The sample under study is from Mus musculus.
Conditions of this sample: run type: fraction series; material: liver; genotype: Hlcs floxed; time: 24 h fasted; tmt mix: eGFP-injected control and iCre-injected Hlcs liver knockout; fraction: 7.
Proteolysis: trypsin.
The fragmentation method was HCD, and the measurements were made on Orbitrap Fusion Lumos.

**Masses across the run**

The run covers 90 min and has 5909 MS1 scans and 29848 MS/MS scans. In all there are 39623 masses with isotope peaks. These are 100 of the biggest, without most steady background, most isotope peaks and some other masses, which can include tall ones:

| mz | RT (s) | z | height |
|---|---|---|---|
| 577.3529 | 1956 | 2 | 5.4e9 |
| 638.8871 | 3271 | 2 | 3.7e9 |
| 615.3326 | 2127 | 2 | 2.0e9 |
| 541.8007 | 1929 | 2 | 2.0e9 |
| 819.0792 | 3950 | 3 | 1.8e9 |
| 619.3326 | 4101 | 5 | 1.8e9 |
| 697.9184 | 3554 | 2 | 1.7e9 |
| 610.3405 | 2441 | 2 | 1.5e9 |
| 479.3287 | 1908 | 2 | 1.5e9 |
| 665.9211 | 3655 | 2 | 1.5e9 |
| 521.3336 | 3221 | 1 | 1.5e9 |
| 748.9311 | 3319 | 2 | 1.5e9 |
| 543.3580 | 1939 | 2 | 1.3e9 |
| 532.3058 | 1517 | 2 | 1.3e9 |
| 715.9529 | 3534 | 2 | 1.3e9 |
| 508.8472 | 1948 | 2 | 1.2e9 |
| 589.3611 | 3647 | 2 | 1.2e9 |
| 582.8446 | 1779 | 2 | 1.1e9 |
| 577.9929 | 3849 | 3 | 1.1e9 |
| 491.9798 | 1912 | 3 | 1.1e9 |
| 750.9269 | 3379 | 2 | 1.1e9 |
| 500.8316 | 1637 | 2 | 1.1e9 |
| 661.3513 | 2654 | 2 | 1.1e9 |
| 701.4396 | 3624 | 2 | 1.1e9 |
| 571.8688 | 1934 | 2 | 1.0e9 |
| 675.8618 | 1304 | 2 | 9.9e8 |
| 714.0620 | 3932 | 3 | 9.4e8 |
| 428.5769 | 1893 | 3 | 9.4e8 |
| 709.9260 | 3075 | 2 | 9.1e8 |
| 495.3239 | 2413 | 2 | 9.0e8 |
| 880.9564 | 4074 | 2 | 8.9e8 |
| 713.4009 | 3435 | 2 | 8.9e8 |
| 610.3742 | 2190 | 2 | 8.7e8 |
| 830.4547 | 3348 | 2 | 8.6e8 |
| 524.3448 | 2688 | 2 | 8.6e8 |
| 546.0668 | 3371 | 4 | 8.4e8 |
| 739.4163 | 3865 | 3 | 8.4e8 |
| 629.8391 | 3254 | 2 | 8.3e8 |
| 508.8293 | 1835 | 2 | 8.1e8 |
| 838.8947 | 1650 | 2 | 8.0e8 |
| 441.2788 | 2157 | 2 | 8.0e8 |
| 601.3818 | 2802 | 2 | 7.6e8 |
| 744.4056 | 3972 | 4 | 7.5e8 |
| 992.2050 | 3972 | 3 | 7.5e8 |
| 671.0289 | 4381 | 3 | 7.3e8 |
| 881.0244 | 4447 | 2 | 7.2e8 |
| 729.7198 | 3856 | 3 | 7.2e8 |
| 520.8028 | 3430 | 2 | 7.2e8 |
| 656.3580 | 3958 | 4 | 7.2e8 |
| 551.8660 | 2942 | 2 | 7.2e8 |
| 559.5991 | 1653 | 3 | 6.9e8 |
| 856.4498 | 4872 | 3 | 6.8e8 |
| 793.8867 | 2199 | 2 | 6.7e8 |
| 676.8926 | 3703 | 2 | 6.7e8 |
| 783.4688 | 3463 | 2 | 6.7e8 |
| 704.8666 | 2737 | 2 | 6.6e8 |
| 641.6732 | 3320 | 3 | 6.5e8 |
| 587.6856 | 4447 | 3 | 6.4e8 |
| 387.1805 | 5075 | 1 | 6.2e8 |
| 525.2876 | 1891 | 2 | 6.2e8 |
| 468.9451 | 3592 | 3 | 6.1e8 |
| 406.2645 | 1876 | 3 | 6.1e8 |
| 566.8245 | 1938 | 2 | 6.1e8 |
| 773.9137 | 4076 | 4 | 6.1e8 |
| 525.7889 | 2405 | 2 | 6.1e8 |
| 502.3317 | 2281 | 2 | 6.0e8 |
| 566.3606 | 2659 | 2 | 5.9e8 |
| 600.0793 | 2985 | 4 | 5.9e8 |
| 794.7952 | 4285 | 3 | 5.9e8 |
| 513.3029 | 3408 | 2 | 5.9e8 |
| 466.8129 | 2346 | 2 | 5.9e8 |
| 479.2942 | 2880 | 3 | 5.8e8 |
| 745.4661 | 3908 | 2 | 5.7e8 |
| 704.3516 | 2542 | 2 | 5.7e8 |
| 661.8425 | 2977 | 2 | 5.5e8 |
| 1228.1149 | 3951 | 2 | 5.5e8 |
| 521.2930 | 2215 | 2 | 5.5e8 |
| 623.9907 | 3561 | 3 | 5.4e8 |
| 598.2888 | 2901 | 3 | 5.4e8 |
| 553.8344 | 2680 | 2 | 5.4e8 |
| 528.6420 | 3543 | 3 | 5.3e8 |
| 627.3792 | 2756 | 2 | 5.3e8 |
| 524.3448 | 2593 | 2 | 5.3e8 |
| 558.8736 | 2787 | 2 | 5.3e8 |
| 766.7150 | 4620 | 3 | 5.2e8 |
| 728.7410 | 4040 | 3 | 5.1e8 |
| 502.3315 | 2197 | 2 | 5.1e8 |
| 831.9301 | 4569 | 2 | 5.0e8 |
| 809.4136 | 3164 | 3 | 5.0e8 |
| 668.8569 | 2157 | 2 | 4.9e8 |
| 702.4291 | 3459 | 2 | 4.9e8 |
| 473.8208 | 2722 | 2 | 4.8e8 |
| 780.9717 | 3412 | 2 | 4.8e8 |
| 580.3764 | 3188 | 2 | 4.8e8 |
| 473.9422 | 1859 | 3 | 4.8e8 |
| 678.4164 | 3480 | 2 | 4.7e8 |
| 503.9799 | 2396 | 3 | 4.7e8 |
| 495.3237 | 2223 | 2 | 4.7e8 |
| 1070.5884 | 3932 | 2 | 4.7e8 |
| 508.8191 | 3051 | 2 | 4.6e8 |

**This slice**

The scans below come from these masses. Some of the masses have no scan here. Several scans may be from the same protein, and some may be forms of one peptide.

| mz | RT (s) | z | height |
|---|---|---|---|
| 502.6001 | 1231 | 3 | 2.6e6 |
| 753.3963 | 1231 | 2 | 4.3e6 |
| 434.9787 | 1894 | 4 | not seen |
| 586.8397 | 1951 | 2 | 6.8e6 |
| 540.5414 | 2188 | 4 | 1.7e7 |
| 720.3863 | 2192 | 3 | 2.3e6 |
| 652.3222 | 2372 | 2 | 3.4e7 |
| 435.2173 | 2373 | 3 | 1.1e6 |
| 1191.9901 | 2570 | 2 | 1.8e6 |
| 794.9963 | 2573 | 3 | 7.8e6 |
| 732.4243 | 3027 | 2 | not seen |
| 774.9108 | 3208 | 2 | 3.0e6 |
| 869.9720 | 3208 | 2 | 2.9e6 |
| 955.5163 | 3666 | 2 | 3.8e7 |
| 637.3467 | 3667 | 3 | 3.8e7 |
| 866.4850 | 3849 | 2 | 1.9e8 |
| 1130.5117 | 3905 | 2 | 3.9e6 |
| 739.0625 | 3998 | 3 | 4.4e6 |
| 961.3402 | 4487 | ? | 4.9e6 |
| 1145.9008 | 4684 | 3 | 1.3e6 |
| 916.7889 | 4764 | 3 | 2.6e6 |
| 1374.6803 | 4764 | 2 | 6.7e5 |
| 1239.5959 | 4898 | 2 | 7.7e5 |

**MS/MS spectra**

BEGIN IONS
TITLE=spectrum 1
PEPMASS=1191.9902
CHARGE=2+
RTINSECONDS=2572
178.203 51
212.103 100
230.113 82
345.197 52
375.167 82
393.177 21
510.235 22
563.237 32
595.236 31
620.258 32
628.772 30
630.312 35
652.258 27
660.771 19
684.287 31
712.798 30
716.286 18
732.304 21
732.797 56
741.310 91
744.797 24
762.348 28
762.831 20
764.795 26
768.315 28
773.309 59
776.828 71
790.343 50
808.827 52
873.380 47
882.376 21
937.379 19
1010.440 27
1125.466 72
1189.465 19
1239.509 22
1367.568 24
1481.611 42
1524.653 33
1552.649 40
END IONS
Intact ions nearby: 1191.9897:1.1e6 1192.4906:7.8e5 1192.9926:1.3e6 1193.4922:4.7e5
Best match: [TMT6plex]-DGPMC[Carbamidomethyl]M[Oxidation]HDNQGGAPNYYPN
Confidence: very strong
Protein: Catalase (Cat, P24270)
Peaks accounted for: y2-H2O (212.103), y2 (230.113), y3-H2O (375.167), b8-CH4SO (1125.466), b12++ (773.309), b1 (345.197), b13++ (808.827), b5 (790.343), b6-CH4SO (873.380), b12-CH4SO (1481.611), b13-CH4SO (1552.649), b4 (630.312), a5 (762.348), b9++ (652.258), b7-CH4SO (1010.440), b12-NH3++ (764.795), b11++ (744.797), b10-CH4SO (1367.568), b9-CH4SO (1239.509), y3 (393.177), b8 (1189.465), b6 (937.379), b10++ (716.286)

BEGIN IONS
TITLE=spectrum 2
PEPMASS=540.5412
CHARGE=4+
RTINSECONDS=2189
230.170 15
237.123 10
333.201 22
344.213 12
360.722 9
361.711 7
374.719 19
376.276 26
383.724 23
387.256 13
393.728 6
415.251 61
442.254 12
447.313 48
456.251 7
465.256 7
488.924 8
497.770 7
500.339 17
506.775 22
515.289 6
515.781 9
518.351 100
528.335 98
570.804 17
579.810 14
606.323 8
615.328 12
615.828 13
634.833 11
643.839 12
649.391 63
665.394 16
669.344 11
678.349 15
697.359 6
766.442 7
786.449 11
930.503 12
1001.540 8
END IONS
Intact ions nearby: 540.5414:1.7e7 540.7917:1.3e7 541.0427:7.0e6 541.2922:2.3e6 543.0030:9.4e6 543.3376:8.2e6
Best match: [TMT6plex]-NAIHTYTQAGSHMAAK[TMT6plex]
Confidence: very strong
Protein: Catalase (Cat, P24270)
Peaks accounted for: y3 (518.351), b3 (528.335), y4 (649.391), b2 (415.251), y2 (447.313), y1 (376.276), b5++ (383.724), b4++ (333.201), b7-H2O++ (506.775), b5-H2O++ (374.719), a3 (500.339), b8-H2O++ (570.804), b4 (665.394), b11-H2O++ (678.349), intact tag (230.170), b8++ (579.810), a2 (387.256), y10++ (615.828), b1 (344.213), y7 (930.503), b9++ (615.328), b10++ (643.839), y5 (786.449), b10-H2O++ (634.833), b7++ (515.781), b9-H2O++ (606.323), y8 (1001.540), b6-H2O++ (456.251), b5 (766.442), b6++ (465.256), y11++ (697.359), y5++ (393.728)

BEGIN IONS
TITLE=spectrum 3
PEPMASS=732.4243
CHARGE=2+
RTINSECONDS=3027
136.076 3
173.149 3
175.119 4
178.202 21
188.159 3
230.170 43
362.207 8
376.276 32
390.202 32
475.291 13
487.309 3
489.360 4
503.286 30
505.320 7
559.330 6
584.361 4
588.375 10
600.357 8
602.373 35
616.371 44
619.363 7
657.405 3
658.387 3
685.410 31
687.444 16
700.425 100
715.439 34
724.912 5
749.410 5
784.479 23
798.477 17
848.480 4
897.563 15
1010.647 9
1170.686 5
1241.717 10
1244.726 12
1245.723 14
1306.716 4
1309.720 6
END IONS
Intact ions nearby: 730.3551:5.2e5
Best match: [TMT6plex]-C[Carbamidomethyl]IIVM[Oxidation]PEK[TMT6plex]
Confidence: very strong
Protein: Cystathionine beta-synthase (Cbs, Q91WT9)
Peaks accounted for: prec-CH4SO++ (700.425), b3 (616.371), intact tag (230.170), y3 (602.373), b4 (715.439), y1 (376.276), b1 (390.202), y4-CH4SO (685.410), b2 (503.286), y5-CH4SO (784.479), b5-CH4SO (798.477), a4 (687.444), y6-CH4SO (897.563), a2 (475.291), a3 (588.375), y7-CH4SO (1010.647), a1 (362.207), y2 (505.320), y4 (749.410), y3-H2O (584.361), y5 (848.480), y2-H2O (487.309)

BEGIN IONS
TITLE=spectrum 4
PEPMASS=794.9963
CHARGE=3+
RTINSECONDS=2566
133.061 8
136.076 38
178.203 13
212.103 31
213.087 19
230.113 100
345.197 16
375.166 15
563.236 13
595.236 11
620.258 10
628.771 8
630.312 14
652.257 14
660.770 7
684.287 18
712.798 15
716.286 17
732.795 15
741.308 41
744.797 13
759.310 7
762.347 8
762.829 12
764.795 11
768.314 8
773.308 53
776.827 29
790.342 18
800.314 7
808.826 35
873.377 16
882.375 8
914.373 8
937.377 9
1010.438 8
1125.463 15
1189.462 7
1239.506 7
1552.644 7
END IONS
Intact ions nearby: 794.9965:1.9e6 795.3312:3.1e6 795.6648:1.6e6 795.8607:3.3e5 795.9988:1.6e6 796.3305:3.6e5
The same neutral mass as scan 1, at another charge and at about the same time. Recurring here: scan 1's b6, b8, b9++, b10++, b11++, b12++, b13++ and y2.
Best match: [TMT6plex]-DGPMC[Carbamidomethyl]M[Oxidation]HDNQGGAPNYYPN
Confidence: very strong
Protein: Catalase (Cat, P24270)
Peaks accounted for: y2 (230.113), b12++ (773.308), imm Y (136.076), b13++ (808.826), y2-H2O (212.103), y2-NH3 (213.087), b5 (790.342), b10++ (716.286), b6-CH4SO (873.377), b1 (345.197), y3-H2O (375.166), b8-CH4SO (1125.463), b9++ (652.257), b4 (630.312), b11++ (744.797), b8++ (595.236), b12-NH3++ (764.795), b6 (937.377), a5 (762.347), b7-CH4SO (1010.438), b15++ (914.373), y1 (133.061), b13-NH3++ (800.314), b8 (1189.462), b9-CH4SO (1239.506), b13-CH4SO (1552.644)

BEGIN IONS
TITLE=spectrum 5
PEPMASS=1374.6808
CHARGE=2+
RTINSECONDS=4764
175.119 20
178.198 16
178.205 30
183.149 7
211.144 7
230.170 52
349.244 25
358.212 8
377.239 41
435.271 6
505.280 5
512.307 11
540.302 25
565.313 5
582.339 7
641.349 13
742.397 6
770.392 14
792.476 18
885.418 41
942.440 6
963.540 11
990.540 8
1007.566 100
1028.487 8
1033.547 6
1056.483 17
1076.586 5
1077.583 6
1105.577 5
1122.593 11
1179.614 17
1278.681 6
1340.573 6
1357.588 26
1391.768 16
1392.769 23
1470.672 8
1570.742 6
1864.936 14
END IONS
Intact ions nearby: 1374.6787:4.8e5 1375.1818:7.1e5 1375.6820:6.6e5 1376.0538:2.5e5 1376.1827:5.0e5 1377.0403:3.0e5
Best match: [TMT6plex]-FYTEDGNWDLVGN[Deamidated]NTPIFFIR
Confidence: very strong
Protein: Catalase (Cat, P24270)
Peaks accounted for: y8 (1007.566), intact tag (230.170), b1 (377.239), b5 (885.418), b9 (1357.588), a1 (349.244), b2 (540.302), y12 isotope (1392.769), y1 (175.119), y6 (792.476), b7 (1056.483), y10 (1179.614), y12 (1391.768), b4 (770.392), b3 (641.349), a2 (512.307), y9 (1122.593), internal PIF (358.212), y8-NH3 (990.540), a7 (1028.487), b10 (1470.672), y4 (582.339), internal PI (211.144), internal PI-CO (183.149), a4 (742.397), y11 (1278.681), y3 (435.271), b6 (942.440), b9-NH3 (1340.573), internal PIFF (505.280), y4-NH3 (565.313)

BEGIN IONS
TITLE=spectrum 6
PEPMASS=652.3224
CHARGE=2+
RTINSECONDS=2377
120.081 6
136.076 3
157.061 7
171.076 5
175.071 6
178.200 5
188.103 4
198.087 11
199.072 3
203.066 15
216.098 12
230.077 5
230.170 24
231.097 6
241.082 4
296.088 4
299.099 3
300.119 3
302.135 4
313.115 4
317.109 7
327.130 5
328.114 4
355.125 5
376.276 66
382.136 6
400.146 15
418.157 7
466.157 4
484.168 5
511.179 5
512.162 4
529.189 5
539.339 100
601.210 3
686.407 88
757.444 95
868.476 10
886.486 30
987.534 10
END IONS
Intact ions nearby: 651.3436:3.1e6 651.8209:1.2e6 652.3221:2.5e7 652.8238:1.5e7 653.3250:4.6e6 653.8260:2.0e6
Best match: SDNTEAFYK[TMT6plex]
Confidence: very strong
Protein: DnaJ homolog subfamily C member 3 (Dnajc3, Q91YW3)
Peaks accounted for: y2 (539.339), y4 (757.444), y3 (686.407), y1 (376.276), y5 (886.486), intact tag (230.170), b2 (203.066), b4-H2O (400.146), internal NT (216.098), internal NT-H2O (198.087), y6 (987.534), y5-H2O (868.476), b4 (418.157), b3 (317.109), a2 (175.071), imm F (120.081), internal TE (231.097), b5-H2O (529.189), internal DN (230.077), internal NT-CO (188.103), internal TEA (302.135), b3-H2O (299.099), imm Y (136.076), b6-NH3 (601.210)

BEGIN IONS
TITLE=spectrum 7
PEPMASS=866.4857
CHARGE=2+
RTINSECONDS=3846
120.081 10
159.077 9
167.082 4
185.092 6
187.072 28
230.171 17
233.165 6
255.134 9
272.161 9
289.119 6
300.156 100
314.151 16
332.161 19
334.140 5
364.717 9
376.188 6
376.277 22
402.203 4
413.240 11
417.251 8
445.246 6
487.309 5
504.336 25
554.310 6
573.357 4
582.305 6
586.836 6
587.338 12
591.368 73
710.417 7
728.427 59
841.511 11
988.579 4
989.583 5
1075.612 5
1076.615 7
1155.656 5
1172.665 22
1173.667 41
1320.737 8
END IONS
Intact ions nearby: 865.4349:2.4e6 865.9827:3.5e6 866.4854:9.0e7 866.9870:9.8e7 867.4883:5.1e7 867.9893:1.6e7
Best match: DAILFPSFIHSQK[TMT6plex]
Confidence: weak
Close rivals: DALLFPSFIHSQK[TMT6plex] [weak]
Protein: Catalase (Cat, P24270)
Peaks accounted for, taking the likeliest candidate: b3 (300.156), y3 (591.368), y4 (728.427), b2 (187.072), y2 (504.336), y8 (1172.665), y1 (376.277), internal FPS (332.161), intact tag (230.171), internal FPS-H2O (314.151), y5 (841.511), b4 (413.240), imm F (120.081), a3 (272.161), a2 (159.077), y4-H2O (710.417), internal PSFIH (582.305), internal PS (185.092), y8++ (586.836), internal LFPS (445.246), y6 isotope (989.583), y7 (1075.612), y2-NH3 (487.309), internal PS-H2O (167.082), y6 (988.579), y3-H2O (573.357)

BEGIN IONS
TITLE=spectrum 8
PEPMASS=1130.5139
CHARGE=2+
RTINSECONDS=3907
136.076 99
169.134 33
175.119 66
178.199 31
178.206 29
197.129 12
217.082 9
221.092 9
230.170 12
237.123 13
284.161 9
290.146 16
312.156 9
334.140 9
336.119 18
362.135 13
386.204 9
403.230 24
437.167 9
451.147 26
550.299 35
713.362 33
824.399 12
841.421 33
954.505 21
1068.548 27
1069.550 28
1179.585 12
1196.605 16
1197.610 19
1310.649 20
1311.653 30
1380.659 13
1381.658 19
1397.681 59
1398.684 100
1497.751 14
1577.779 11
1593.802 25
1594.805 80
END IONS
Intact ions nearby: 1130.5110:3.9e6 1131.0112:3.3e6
Best match: DTYGDDPVSNQNIQYFLDR
Confidence: very strong
Protein: [Pyruvate dehydrogenase (acetyl-transferring)] kinase isozyme 2, mitochondrial (Pdk2, Q9JK42)
Peaks accounted for: imm Y (136.076), y1 (175.119), y11 (1397.681), y4 (550.299), y5 (713.362), internal PV-CO (169.134), y6 (841.421), y10 isotope (1311.653), y8 isotope (1069.550), y8 (1068.548), internal YGDD (451.147), y13 (1593.802), y3 (403.230), y7 (954.505), y10 (1310.649), y11-NH3 isotope (1381.658), y9 isotope (1197.610), internal YGD (336.119), y9 (1196.605), y2 (290.146), b3-H2O (362.135), y11-NH3 (1380.659), internal PV (197.129), y9-NH3 (1179.585), y6-NH3 (824.399), internal YG (221.092), internal PVS (284.161), b4 (437.167), y3-NH3 (386.204), internal DPV (312.156), b2 (217.082)

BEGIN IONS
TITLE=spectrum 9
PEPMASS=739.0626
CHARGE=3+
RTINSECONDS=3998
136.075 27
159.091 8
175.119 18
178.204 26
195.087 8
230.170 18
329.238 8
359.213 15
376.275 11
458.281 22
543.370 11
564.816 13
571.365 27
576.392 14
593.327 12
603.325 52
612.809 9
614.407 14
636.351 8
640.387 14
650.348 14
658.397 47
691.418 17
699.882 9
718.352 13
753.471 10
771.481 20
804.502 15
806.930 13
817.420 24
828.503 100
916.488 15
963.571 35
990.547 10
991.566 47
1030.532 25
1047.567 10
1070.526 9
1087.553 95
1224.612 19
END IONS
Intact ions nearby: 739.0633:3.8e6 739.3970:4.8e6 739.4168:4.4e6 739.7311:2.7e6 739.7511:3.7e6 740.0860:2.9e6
Best match: [TMT6plex]-EVLSLGYHGNVVDLWER
Confidence: very strong
Protein: Urocanate hydratase (Uroc1, Q8VC12)
Peaks accounted for: b6 (828.503), y9 (1087.553), y4 (603.325), b7 (991.566), b4 (658.397), a7 (963.571), imm Y (136.075), b3 (571.365), y8 (1030.532), y6 (817.420), b2 (458.281), b5 (771.481), y10 (1224.612), intact tag (230.170), y1 (175.119), y7 (916.488), b1 (359.213), b4-H2O (640.387), b10++ (650.348), b13++ (806.930), y5 (718.352), b8++ (564.816), b9++ (593.327), a3 (543.370), b5-H2O (753.471), b11++ (699.882), y9-NH3 (1070.526), y10++ (612.809), internal HG (195.087), imm W (159.091)

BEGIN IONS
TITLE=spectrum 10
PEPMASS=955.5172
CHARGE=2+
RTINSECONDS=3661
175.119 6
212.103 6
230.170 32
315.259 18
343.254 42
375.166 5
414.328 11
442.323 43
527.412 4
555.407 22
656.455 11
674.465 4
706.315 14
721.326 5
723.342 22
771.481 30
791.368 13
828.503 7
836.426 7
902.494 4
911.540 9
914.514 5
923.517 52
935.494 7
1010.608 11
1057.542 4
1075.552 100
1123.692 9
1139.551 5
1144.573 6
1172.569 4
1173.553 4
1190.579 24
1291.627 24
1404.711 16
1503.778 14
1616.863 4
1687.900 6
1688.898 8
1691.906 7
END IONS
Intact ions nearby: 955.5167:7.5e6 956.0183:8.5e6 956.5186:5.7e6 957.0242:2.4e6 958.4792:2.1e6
Best match: [TMT6plex]-LVITN[Deamidated]GM[Oxidation]VIPNYSSR
Confidence: very strong
Protein: Urocanate hydratase (Uroc1, Q8VC12)
Peaks accounted for: y10-CH4SO (1075.552), prec-CH4SO++ (923.517), b2 (442.323), b1 (343.254), intact tag (230.170), b5 (771.481), y11-CH4SO (1190.579), y12-CH4SO (1291.627), b3 (555.407), y6 (723.342), a1 (315.259), y13-CH4SO (1404.711), y14-CH4SO (1503.778), y6-NH3 (706.315), b8-CH4SO (1010.608), b4 (656.455), a2 (414.328), b7-CH4SO (911.540), b9-CH4SO (1123.692), b6 (828.503), y8 (935.494), y7 (836.426), y1 (175.119), y10 (1139.551), internal PNY (375.166), a3 (527.412)

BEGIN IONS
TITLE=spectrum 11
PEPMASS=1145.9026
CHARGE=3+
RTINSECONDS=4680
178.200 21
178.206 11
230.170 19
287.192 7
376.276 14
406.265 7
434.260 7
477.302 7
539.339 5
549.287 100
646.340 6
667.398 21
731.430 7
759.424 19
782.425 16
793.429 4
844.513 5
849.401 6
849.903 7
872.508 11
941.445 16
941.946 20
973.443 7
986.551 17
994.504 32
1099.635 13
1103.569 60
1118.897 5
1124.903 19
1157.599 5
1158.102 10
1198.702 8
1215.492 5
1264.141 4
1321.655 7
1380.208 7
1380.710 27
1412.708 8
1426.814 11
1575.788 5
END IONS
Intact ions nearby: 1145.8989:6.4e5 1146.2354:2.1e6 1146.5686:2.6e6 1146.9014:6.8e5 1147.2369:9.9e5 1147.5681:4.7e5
Best match: [TMT6plex]-GFDPLLNLVLDGTM[Oxidation]EYM[Oxidation]RDPDDQYK[TMT6plex]
Confidence: very strong
Protein: U6 snRNA-associated Sm-like protein LSm7 (Lsm7, Q9CQQ8)
Peaks accounted for: b3 (549.287), y6 (994.504), y3 (667.398), intact tag (230.170), b5 (759.424), b7 (986.551), y4 (782.425), y1 (376.276), b8 (1099.635), b11 (1426.814), b6 (872.508), b9 (1198.702), a5 (731.430), a2 (406.265), b2 (434.260), b1 (287.192), b4 (646.340), a6 (844.513), y2 (539.339)

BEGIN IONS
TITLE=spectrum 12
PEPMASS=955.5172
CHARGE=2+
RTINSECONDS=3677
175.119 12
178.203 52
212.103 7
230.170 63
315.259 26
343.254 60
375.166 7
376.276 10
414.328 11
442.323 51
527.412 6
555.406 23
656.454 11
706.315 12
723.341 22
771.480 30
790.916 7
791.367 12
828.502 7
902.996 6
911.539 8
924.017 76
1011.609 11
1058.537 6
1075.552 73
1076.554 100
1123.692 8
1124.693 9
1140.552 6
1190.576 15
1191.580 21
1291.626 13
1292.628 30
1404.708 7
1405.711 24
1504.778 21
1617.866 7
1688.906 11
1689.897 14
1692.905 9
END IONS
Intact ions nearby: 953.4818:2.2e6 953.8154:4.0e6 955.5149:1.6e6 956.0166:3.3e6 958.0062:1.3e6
Same precursor as scan 10 and at about the same time. The peaks in common include that scan's b1, b2, b3, b4, b5, b6, y1 and y6.
Best match: [TMT6plex]-LVITN[Deamidated]GM[Oxidation]VIPNYSSR
Confidence: very strong
Protein: Urocanate hydratase (Uroc1, Q8VC12)
Peaks accounted for: y10-CH4SO (1075.552), intact tag (230.170), b1 (343.254), b2 (442.323), b5 (771.480), a1 (315.259), b3 (555.406), y6 (723.341), y11-CH4SO isotope (1191.580), y11-CH4SO (1190.576), y12-CH4SO (1291.626), y1 (175.119), y6-NH3 (706.315), b4 (656.454), a2 (414.328), b9-CH4SO isotope (1124.693), b7-CH4SO (911.539), b9-CH4SO (1123.692), internal PNY (375.166), y13-CH4SO (1404.708), b6 (828.502), a3 (527.412)

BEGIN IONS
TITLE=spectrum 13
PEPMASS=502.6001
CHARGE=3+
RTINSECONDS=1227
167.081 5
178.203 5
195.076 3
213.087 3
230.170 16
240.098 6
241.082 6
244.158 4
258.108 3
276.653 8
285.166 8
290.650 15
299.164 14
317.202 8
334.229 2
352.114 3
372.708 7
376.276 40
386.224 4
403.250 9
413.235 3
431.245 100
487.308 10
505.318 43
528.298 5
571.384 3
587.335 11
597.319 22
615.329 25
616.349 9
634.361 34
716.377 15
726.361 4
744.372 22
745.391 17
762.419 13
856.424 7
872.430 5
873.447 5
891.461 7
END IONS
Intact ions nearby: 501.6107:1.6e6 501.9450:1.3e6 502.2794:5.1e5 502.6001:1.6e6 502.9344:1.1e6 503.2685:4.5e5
Best match: [TMT6plex]-SNPSEQEEK[TMT6plex]
Confidence: very strong
Protein: DnaJ homolog subfamily C member 3 (Dnajc3, Q91YW3)
Peaks accounted for: b2 (431.245), y2 (505.318), y1 (376.276), y3 (634.361), b4 (615.329), b5 (744.372), b4-H2O (597.319), y4-NH3 (745.391), intact tag (230.170), a5 (716.377), y4 (762.419), a4 (587.335), y2-H2O (487.308), a2 (403.250), y3-H2O (616.349), b1 (317.202), y4-H2O++ (372.708), y5 (891.461), internal EQ-H2O (240.098), b6 (872.430), b3 (528.298), y5-H2O (873.447), b5-H2O (726.361), y2-H2O++ (244.158), b2-H2O (413.235), internal EQ (258.108)

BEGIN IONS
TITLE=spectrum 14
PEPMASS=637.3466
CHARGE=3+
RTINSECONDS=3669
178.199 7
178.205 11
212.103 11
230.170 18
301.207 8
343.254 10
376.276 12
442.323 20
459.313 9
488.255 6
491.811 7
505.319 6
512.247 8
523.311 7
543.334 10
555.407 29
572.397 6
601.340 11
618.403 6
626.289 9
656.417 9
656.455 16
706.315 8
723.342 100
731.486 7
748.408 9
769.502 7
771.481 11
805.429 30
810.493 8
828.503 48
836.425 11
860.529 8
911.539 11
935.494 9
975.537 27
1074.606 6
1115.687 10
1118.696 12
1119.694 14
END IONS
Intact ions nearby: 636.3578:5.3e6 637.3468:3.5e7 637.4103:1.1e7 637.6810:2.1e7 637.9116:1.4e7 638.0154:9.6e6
Same neutral mass as scan 10, in a different charge state and at about the same time. The peaks in common include that scan's b2, b3, b4, b5, b6, y6, y7 and y8.
Best match: [TMT6plex]-LVITN[Deamidated]GM[Oxidation]VIPNYSSR
Confidence: very strong
Protein: Urocanate hydratase (Uroc1, Q8VC12)
Peaks accounted for: y6 (723.342), b6 (828.503), b3 (555.407), b7 (975.537), b2 (442.323), intact tag (230.170), b4 (656.455), internal PN (212.103), b7-CH4SO (911.539), y7 (836.425), b5 (771.481), b1 (343.254), y5 (626.289), y8 (935.494), y6-NH3 (706.315), b6-H2O (810.493), y4 (512.247), b8 (1074.606)

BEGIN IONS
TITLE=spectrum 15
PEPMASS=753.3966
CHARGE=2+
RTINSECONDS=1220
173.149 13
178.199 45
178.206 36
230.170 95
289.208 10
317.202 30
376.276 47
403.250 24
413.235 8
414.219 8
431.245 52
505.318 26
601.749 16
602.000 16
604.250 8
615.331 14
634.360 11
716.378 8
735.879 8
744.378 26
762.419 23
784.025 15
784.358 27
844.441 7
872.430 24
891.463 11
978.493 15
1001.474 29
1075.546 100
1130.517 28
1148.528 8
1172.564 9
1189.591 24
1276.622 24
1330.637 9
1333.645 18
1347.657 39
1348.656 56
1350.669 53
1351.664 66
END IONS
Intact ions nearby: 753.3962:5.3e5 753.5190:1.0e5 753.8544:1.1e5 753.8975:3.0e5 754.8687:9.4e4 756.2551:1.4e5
Same neutral mass as scan 13, at another charge and at about the same time. Recurring here: that scan's b4, b5, b6, y1, y2, y3, y4 and y5.
Best match: [TMT6plex]-SNPSEQEEK[TMT6plex]
Confidence: very strong
Protein: DnaJ homolog subfamily C member 3 (Dnajc3, Q91YW3)
Peaks accounted for: y7 (1075.546), intact tag (230.170), b2 (431.245), y1 (376.276), b1 (317.202), b7 (1001.474), b8 (1130.517), y2 (505.318), b5 (744.378), a2 (403.250), y8 (1189.591), b6 (872.430), y4 (762.419), y6 (978.493), b4 (615.331), y3 (634.360), y5 (891.463), a1 (289.208), y8-NH3 (1172.564), a5 (716.378), b2-H2O (413.235), b2-NH3 (414.219), a6 (844.441)

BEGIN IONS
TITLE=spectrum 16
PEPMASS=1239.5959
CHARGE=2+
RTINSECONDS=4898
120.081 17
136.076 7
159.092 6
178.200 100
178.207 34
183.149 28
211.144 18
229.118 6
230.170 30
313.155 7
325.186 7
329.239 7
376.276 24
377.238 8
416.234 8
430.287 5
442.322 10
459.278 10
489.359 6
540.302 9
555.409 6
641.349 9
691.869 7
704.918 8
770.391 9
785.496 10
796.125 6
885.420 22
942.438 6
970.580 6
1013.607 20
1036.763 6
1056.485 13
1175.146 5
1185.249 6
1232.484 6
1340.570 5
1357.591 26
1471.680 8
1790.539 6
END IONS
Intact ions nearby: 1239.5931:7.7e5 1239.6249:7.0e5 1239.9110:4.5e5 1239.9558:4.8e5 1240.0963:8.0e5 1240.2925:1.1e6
Compared with scan 5, the neutral mass is about 270.17 Da lighter. Recurring here: that scan's b1, b2, b3, b4, b5, b6, b7 and b9.
Best match: [TMT6plex]-FYTEDGNWDLVGNNTPIFF
Confidence: very strong
Protein: Catalase (Cat, P24270)
Peaks accounted for: intact tag (230.170), b9 (1357.591), b5 (885.420), imm F (120.081), b7 (1056.485), b4 (770.391), b3 (641.349), b2 (540.302), b1 (377.238), y2 (313.155), imm Y (136.076), b6 (942.438), imm W (159.092), b9-NH3 (1340.570)

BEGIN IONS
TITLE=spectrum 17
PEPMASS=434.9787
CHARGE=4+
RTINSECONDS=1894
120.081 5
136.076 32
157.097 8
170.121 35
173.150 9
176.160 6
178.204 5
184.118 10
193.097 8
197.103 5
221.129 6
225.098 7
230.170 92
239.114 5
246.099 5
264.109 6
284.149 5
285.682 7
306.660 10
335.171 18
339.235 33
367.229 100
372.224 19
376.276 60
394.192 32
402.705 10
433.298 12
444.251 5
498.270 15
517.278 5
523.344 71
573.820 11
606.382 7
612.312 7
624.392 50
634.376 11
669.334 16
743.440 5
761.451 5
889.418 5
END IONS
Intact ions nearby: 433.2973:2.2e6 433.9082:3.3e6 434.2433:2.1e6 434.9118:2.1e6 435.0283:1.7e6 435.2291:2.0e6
Best match: [TMT6plex]-HMNGYGSHTFK[TMT6plex]
Confidence: very strong
Protein: Catalase (Cat, P24270)
Peaks accounted for: b1 (367.229), intact tag (230.170), y2 (523.344), y1 (376.276), y3 (624.392), a1 (339.235), imm Y (136.076), y4-H2O++ (372.224), b4++ (335.171), b4 (669.334), b2 (498.270), b3++ (306.660), b1++ (184.118), b3 (612.312), y3-H2O (606.382), internal SH (225.098), imm F (120.081), internal HT (239.114), y4 (761.451), y6-H2O++ (444.251), y4-H2O (743.440), b6 (889.418), internal SH-CO (197.103)

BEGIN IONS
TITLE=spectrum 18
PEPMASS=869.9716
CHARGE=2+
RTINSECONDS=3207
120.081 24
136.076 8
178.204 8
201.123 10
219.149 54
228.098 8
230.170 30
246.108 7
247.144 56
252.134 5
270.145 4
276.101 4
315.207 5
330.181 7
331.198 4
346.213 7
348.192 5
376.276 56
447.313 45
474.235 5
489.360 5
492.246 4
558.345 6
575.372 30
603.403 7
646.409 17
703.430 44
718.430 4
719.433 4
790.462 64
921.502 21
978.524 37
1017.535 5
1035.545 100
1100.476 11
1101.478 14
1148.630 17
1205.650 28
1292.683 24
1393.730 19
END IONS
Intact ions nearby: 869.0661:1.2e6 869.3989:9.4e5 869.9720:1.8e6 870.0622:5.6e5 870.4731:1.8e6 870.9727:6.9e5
Best match: VFVTSGLGGMSGAQAK[TMT6plex]
Confidence: very strong
Protein: Urocanate hydratase (Uroc1, Q8VC12)
Peaks accounted for: y9 (1035.545), y6 (790.462), y1 (376.276), b2 (247.144), a2 (219.149), y2 (447.313), y5 (703.430), y8 (978.524), intact tag (230.170), y3 (575.372), y11 (1205.650), y12 (1292.683), imm F (120.081), y7 (921.502), y13 (1393.730), y4 (646.409), y10 (1148.630), internal VT (201.123), internal TSG-H2O (228.098), internal FVT-H2O (330.181), internal TSG (246.108), b3 (346.213), y3-NH3 (558.345), y9-H2O (1017.535), internal FVT (348.192), internal GMS (276.101)

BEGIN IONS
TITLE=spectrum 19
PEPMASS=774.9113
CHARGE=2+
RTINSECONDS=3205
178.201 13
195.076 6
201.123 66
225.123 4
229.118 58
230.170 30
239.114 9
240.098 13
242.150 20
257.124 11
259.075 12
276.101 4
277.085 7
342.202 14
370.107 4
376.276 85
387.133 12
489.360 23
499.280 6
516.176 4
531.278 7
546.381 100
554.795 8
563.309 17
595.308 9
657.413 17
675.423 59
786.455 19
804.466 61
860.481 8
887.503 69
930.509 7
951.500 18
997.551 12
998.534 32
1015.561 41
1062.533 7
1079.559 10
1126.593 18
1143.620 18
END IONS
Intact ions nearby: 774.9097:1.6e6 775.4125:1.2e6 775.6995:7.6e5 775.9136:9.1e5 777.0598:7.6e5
Best match: DLLQQM[Oxidation]EEGLK[TMT6plex]
Confidence: very strong
Protein: LanC-like protein 2 (Lancl2, Q9JJK2)
Peaks accounted for: y3 (546.381), y1 (376.276), y6-CH4SO (887.503), a2 (201.123), y5 (804.466), y4 (675.423), b2 (229.118), y7-CH4SO (1015.561), intact tag (230.170), y2 (489.360), internal LQ (242.150), y5-H2O (786.455), y8-CH4SO (1143.620), y6 (951.500), y4-H2O (657.413), b3 (342.202), internal M[Oxidation]E-H2O (259.075), internal QQ (257.124), y7 (1079.559), y8-H2O++ (595.308), y7-H2O++ (531.278), internal M[Oxidation]E (277.085), y7-NH3 (1062.533), internal QM[Oxidation] (276.101)

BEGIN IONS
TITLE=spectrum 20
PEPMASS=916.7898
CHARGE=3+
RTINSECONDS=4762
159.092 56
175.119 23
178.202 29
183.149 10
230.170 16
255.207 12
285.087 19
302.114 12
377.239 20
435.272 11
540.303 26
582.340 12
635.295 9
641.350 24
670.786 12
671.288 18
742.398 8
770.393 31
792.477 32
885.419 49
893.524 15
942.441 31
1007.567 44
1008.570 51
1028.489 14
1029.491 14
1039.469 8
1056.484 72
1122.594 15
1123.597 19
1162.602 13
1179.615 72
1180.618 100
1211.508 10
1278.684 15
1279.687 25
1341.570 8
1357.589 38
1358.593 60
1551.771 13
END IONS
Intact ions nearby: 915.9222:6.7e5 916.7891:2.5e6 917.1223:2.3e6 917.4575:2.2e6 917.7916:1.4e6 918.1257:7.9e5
Same neutral mass as scan 5, at another charge and at about the same time. Recurring here: that scan's y1, y3, y4, y6, y8, y9, y10 and y11.
Best match: [TMT6plex]-FYTEDGNWDLVGN[Deamidated]NTPIFFIR
Confidence: strong
Close rivals: [TMT6plex]-FYTEDGNWDLVGNN[Deamidated]TPIFFIR [very weak]
Protein: Catalase (Cat, P24270)
Peaks accounted for, taking the likeliest candidate: y10 isotope (1180.618), y10 (1179.615), b7 (1056.484), b9 isotope (1358.593), imm W (159.092), y8 isotope (1008.570), b5 (885.419), y8 (1007.567), b9 (1357.589), y6 (792.477), b4 (770.393), b6 (942.441), b2 (540.303), b3 (641.350), y1 (175.119), b1 (377.239), y9 isotope (1123.597), intact tag (230.170), y9 (1122.594), y7 (893.524), y11 (1278.684), a7 isotope (1029.491), a7 (1028.489), internal WD (302.114), y4 (582.340), y3 (435.272), a4 (742.398)

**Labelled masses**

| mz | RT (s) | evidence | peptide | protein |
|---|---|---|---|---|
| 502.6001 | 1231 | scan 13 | [TMT6plex]-SNPSEQEEK[TMT6plex] | Dnajc3 |
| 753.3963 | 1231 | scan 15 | [TMT6plex]-SNPSEQEEK[TMT6plex] | Dnajc3 |
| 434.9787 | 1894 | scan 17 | [TMT6plex]-HMNGYGSHTFK[TMT6plex] | Cat |
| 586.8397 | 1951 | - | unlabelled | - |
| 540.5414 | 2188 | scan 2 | [TMT6plex]-NAIHTYTQAGSHMAAK[TMT6plex] | Cat |
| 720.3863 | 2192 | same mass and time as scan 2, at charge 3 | [TMT6plex]-NAIHTYTQAGSHMAAK[TMT6plex] | Cat |
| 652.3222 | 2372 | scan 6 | SDNTEAFYK[TMT6plex] | Dnajc3 |
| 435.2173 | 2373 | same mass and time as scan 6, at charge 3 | SDNTEAFYK[TMT6plex] | Dnajc3 |
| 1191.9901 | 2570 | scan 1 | [TMT6plex]-DGPMC[Carbamidomethyl]M[Oxidation]HDNQGGAPNYYPN | Cat |
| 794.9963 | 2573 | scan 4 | [TMT6plex]-DGPMC[Carbamidomethyl]M[Oxidation]HDNQGGAPNYYPN | Cat |
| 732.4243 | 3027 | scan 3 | [TMT6plex]-C[Carbamidomethyl]IIVM[Oxidation]PEK[TMT6plex] | Cbs |
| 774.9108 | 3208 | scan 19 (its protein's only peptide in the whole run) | DLLQQM[Oxidation]EEGLK[TMT6plex] | Lancl2 (rests on one peptide) |
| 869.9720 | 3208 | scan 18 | VFVTSGLGGMSGAQAK[TMT6plex] | Uroc1 |
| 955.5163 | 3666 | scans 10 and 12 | [TMT6plex]-LVITN[Deamidated]GM[Oxidation]VIPNYSSR | Uroc1 |
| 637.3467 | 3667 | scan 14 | [TMT6plex]-LVITN[Deamidated]GM[Oxidation]VIPNYSSR | Uroc1 |
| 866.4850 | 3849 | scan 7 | DAILFPSFIHSQK[TMT6plex] (I or L uncertain) | Cat |
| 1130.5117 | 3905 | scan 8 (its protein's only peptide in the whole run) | DTYGDDPVSNQNIQYFLDR | Pdk2 (rests on one peptide) |
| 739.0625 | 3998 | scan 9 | [TMT6plex]-EVLSLGYHGNVVDLWER | Uroc1 |
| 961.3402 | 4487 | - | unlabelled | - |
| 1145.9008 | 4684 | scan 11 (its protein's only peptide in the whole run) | [TMT6plex]-GFDPLLNLVLDGTM[Oxidation]EYM[Oxidation]RDPDDQYK[TMT6plex] | Lsm7 (rests on one peptide) |
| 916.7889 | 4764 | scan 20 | [TMT6plex]-FYTEDGNWDLVGN[Deamidated]NTPIFFIR (site uncertain) | Cat |
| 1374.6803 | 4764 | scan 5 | [TMT6plex]-FYTEDGNWDLVGN[Deamidated]NTPIFFIR | Cat |
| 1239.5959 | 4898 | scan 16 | [TMT6plex]-FYTEDGNWDLVGNNTPIFF | Cat |

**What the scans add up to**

- Scans 1, 2, 4, 5, 7, 16, 17 and 20: 6 peptides of Catalase (Cat, P24270). These scans cover residues 136-169, 211-221, 389-407 and 507-522 of its 527 residues.
- Scans 6, 13 and 15: 2 peptides of DnaJ homolog subfamily C member 3 (Dnajc3, Q91YW3). These scans cover residues 134-142 and 219-227 of its 504 residues.
- Scans 9, 10, 12, 14 and 18: 3 peptides of Urocanate hydratase (Uroc1, Q8VC12). These scans cover residues 174-188, 243-258 and 308-324 of its 676 residues.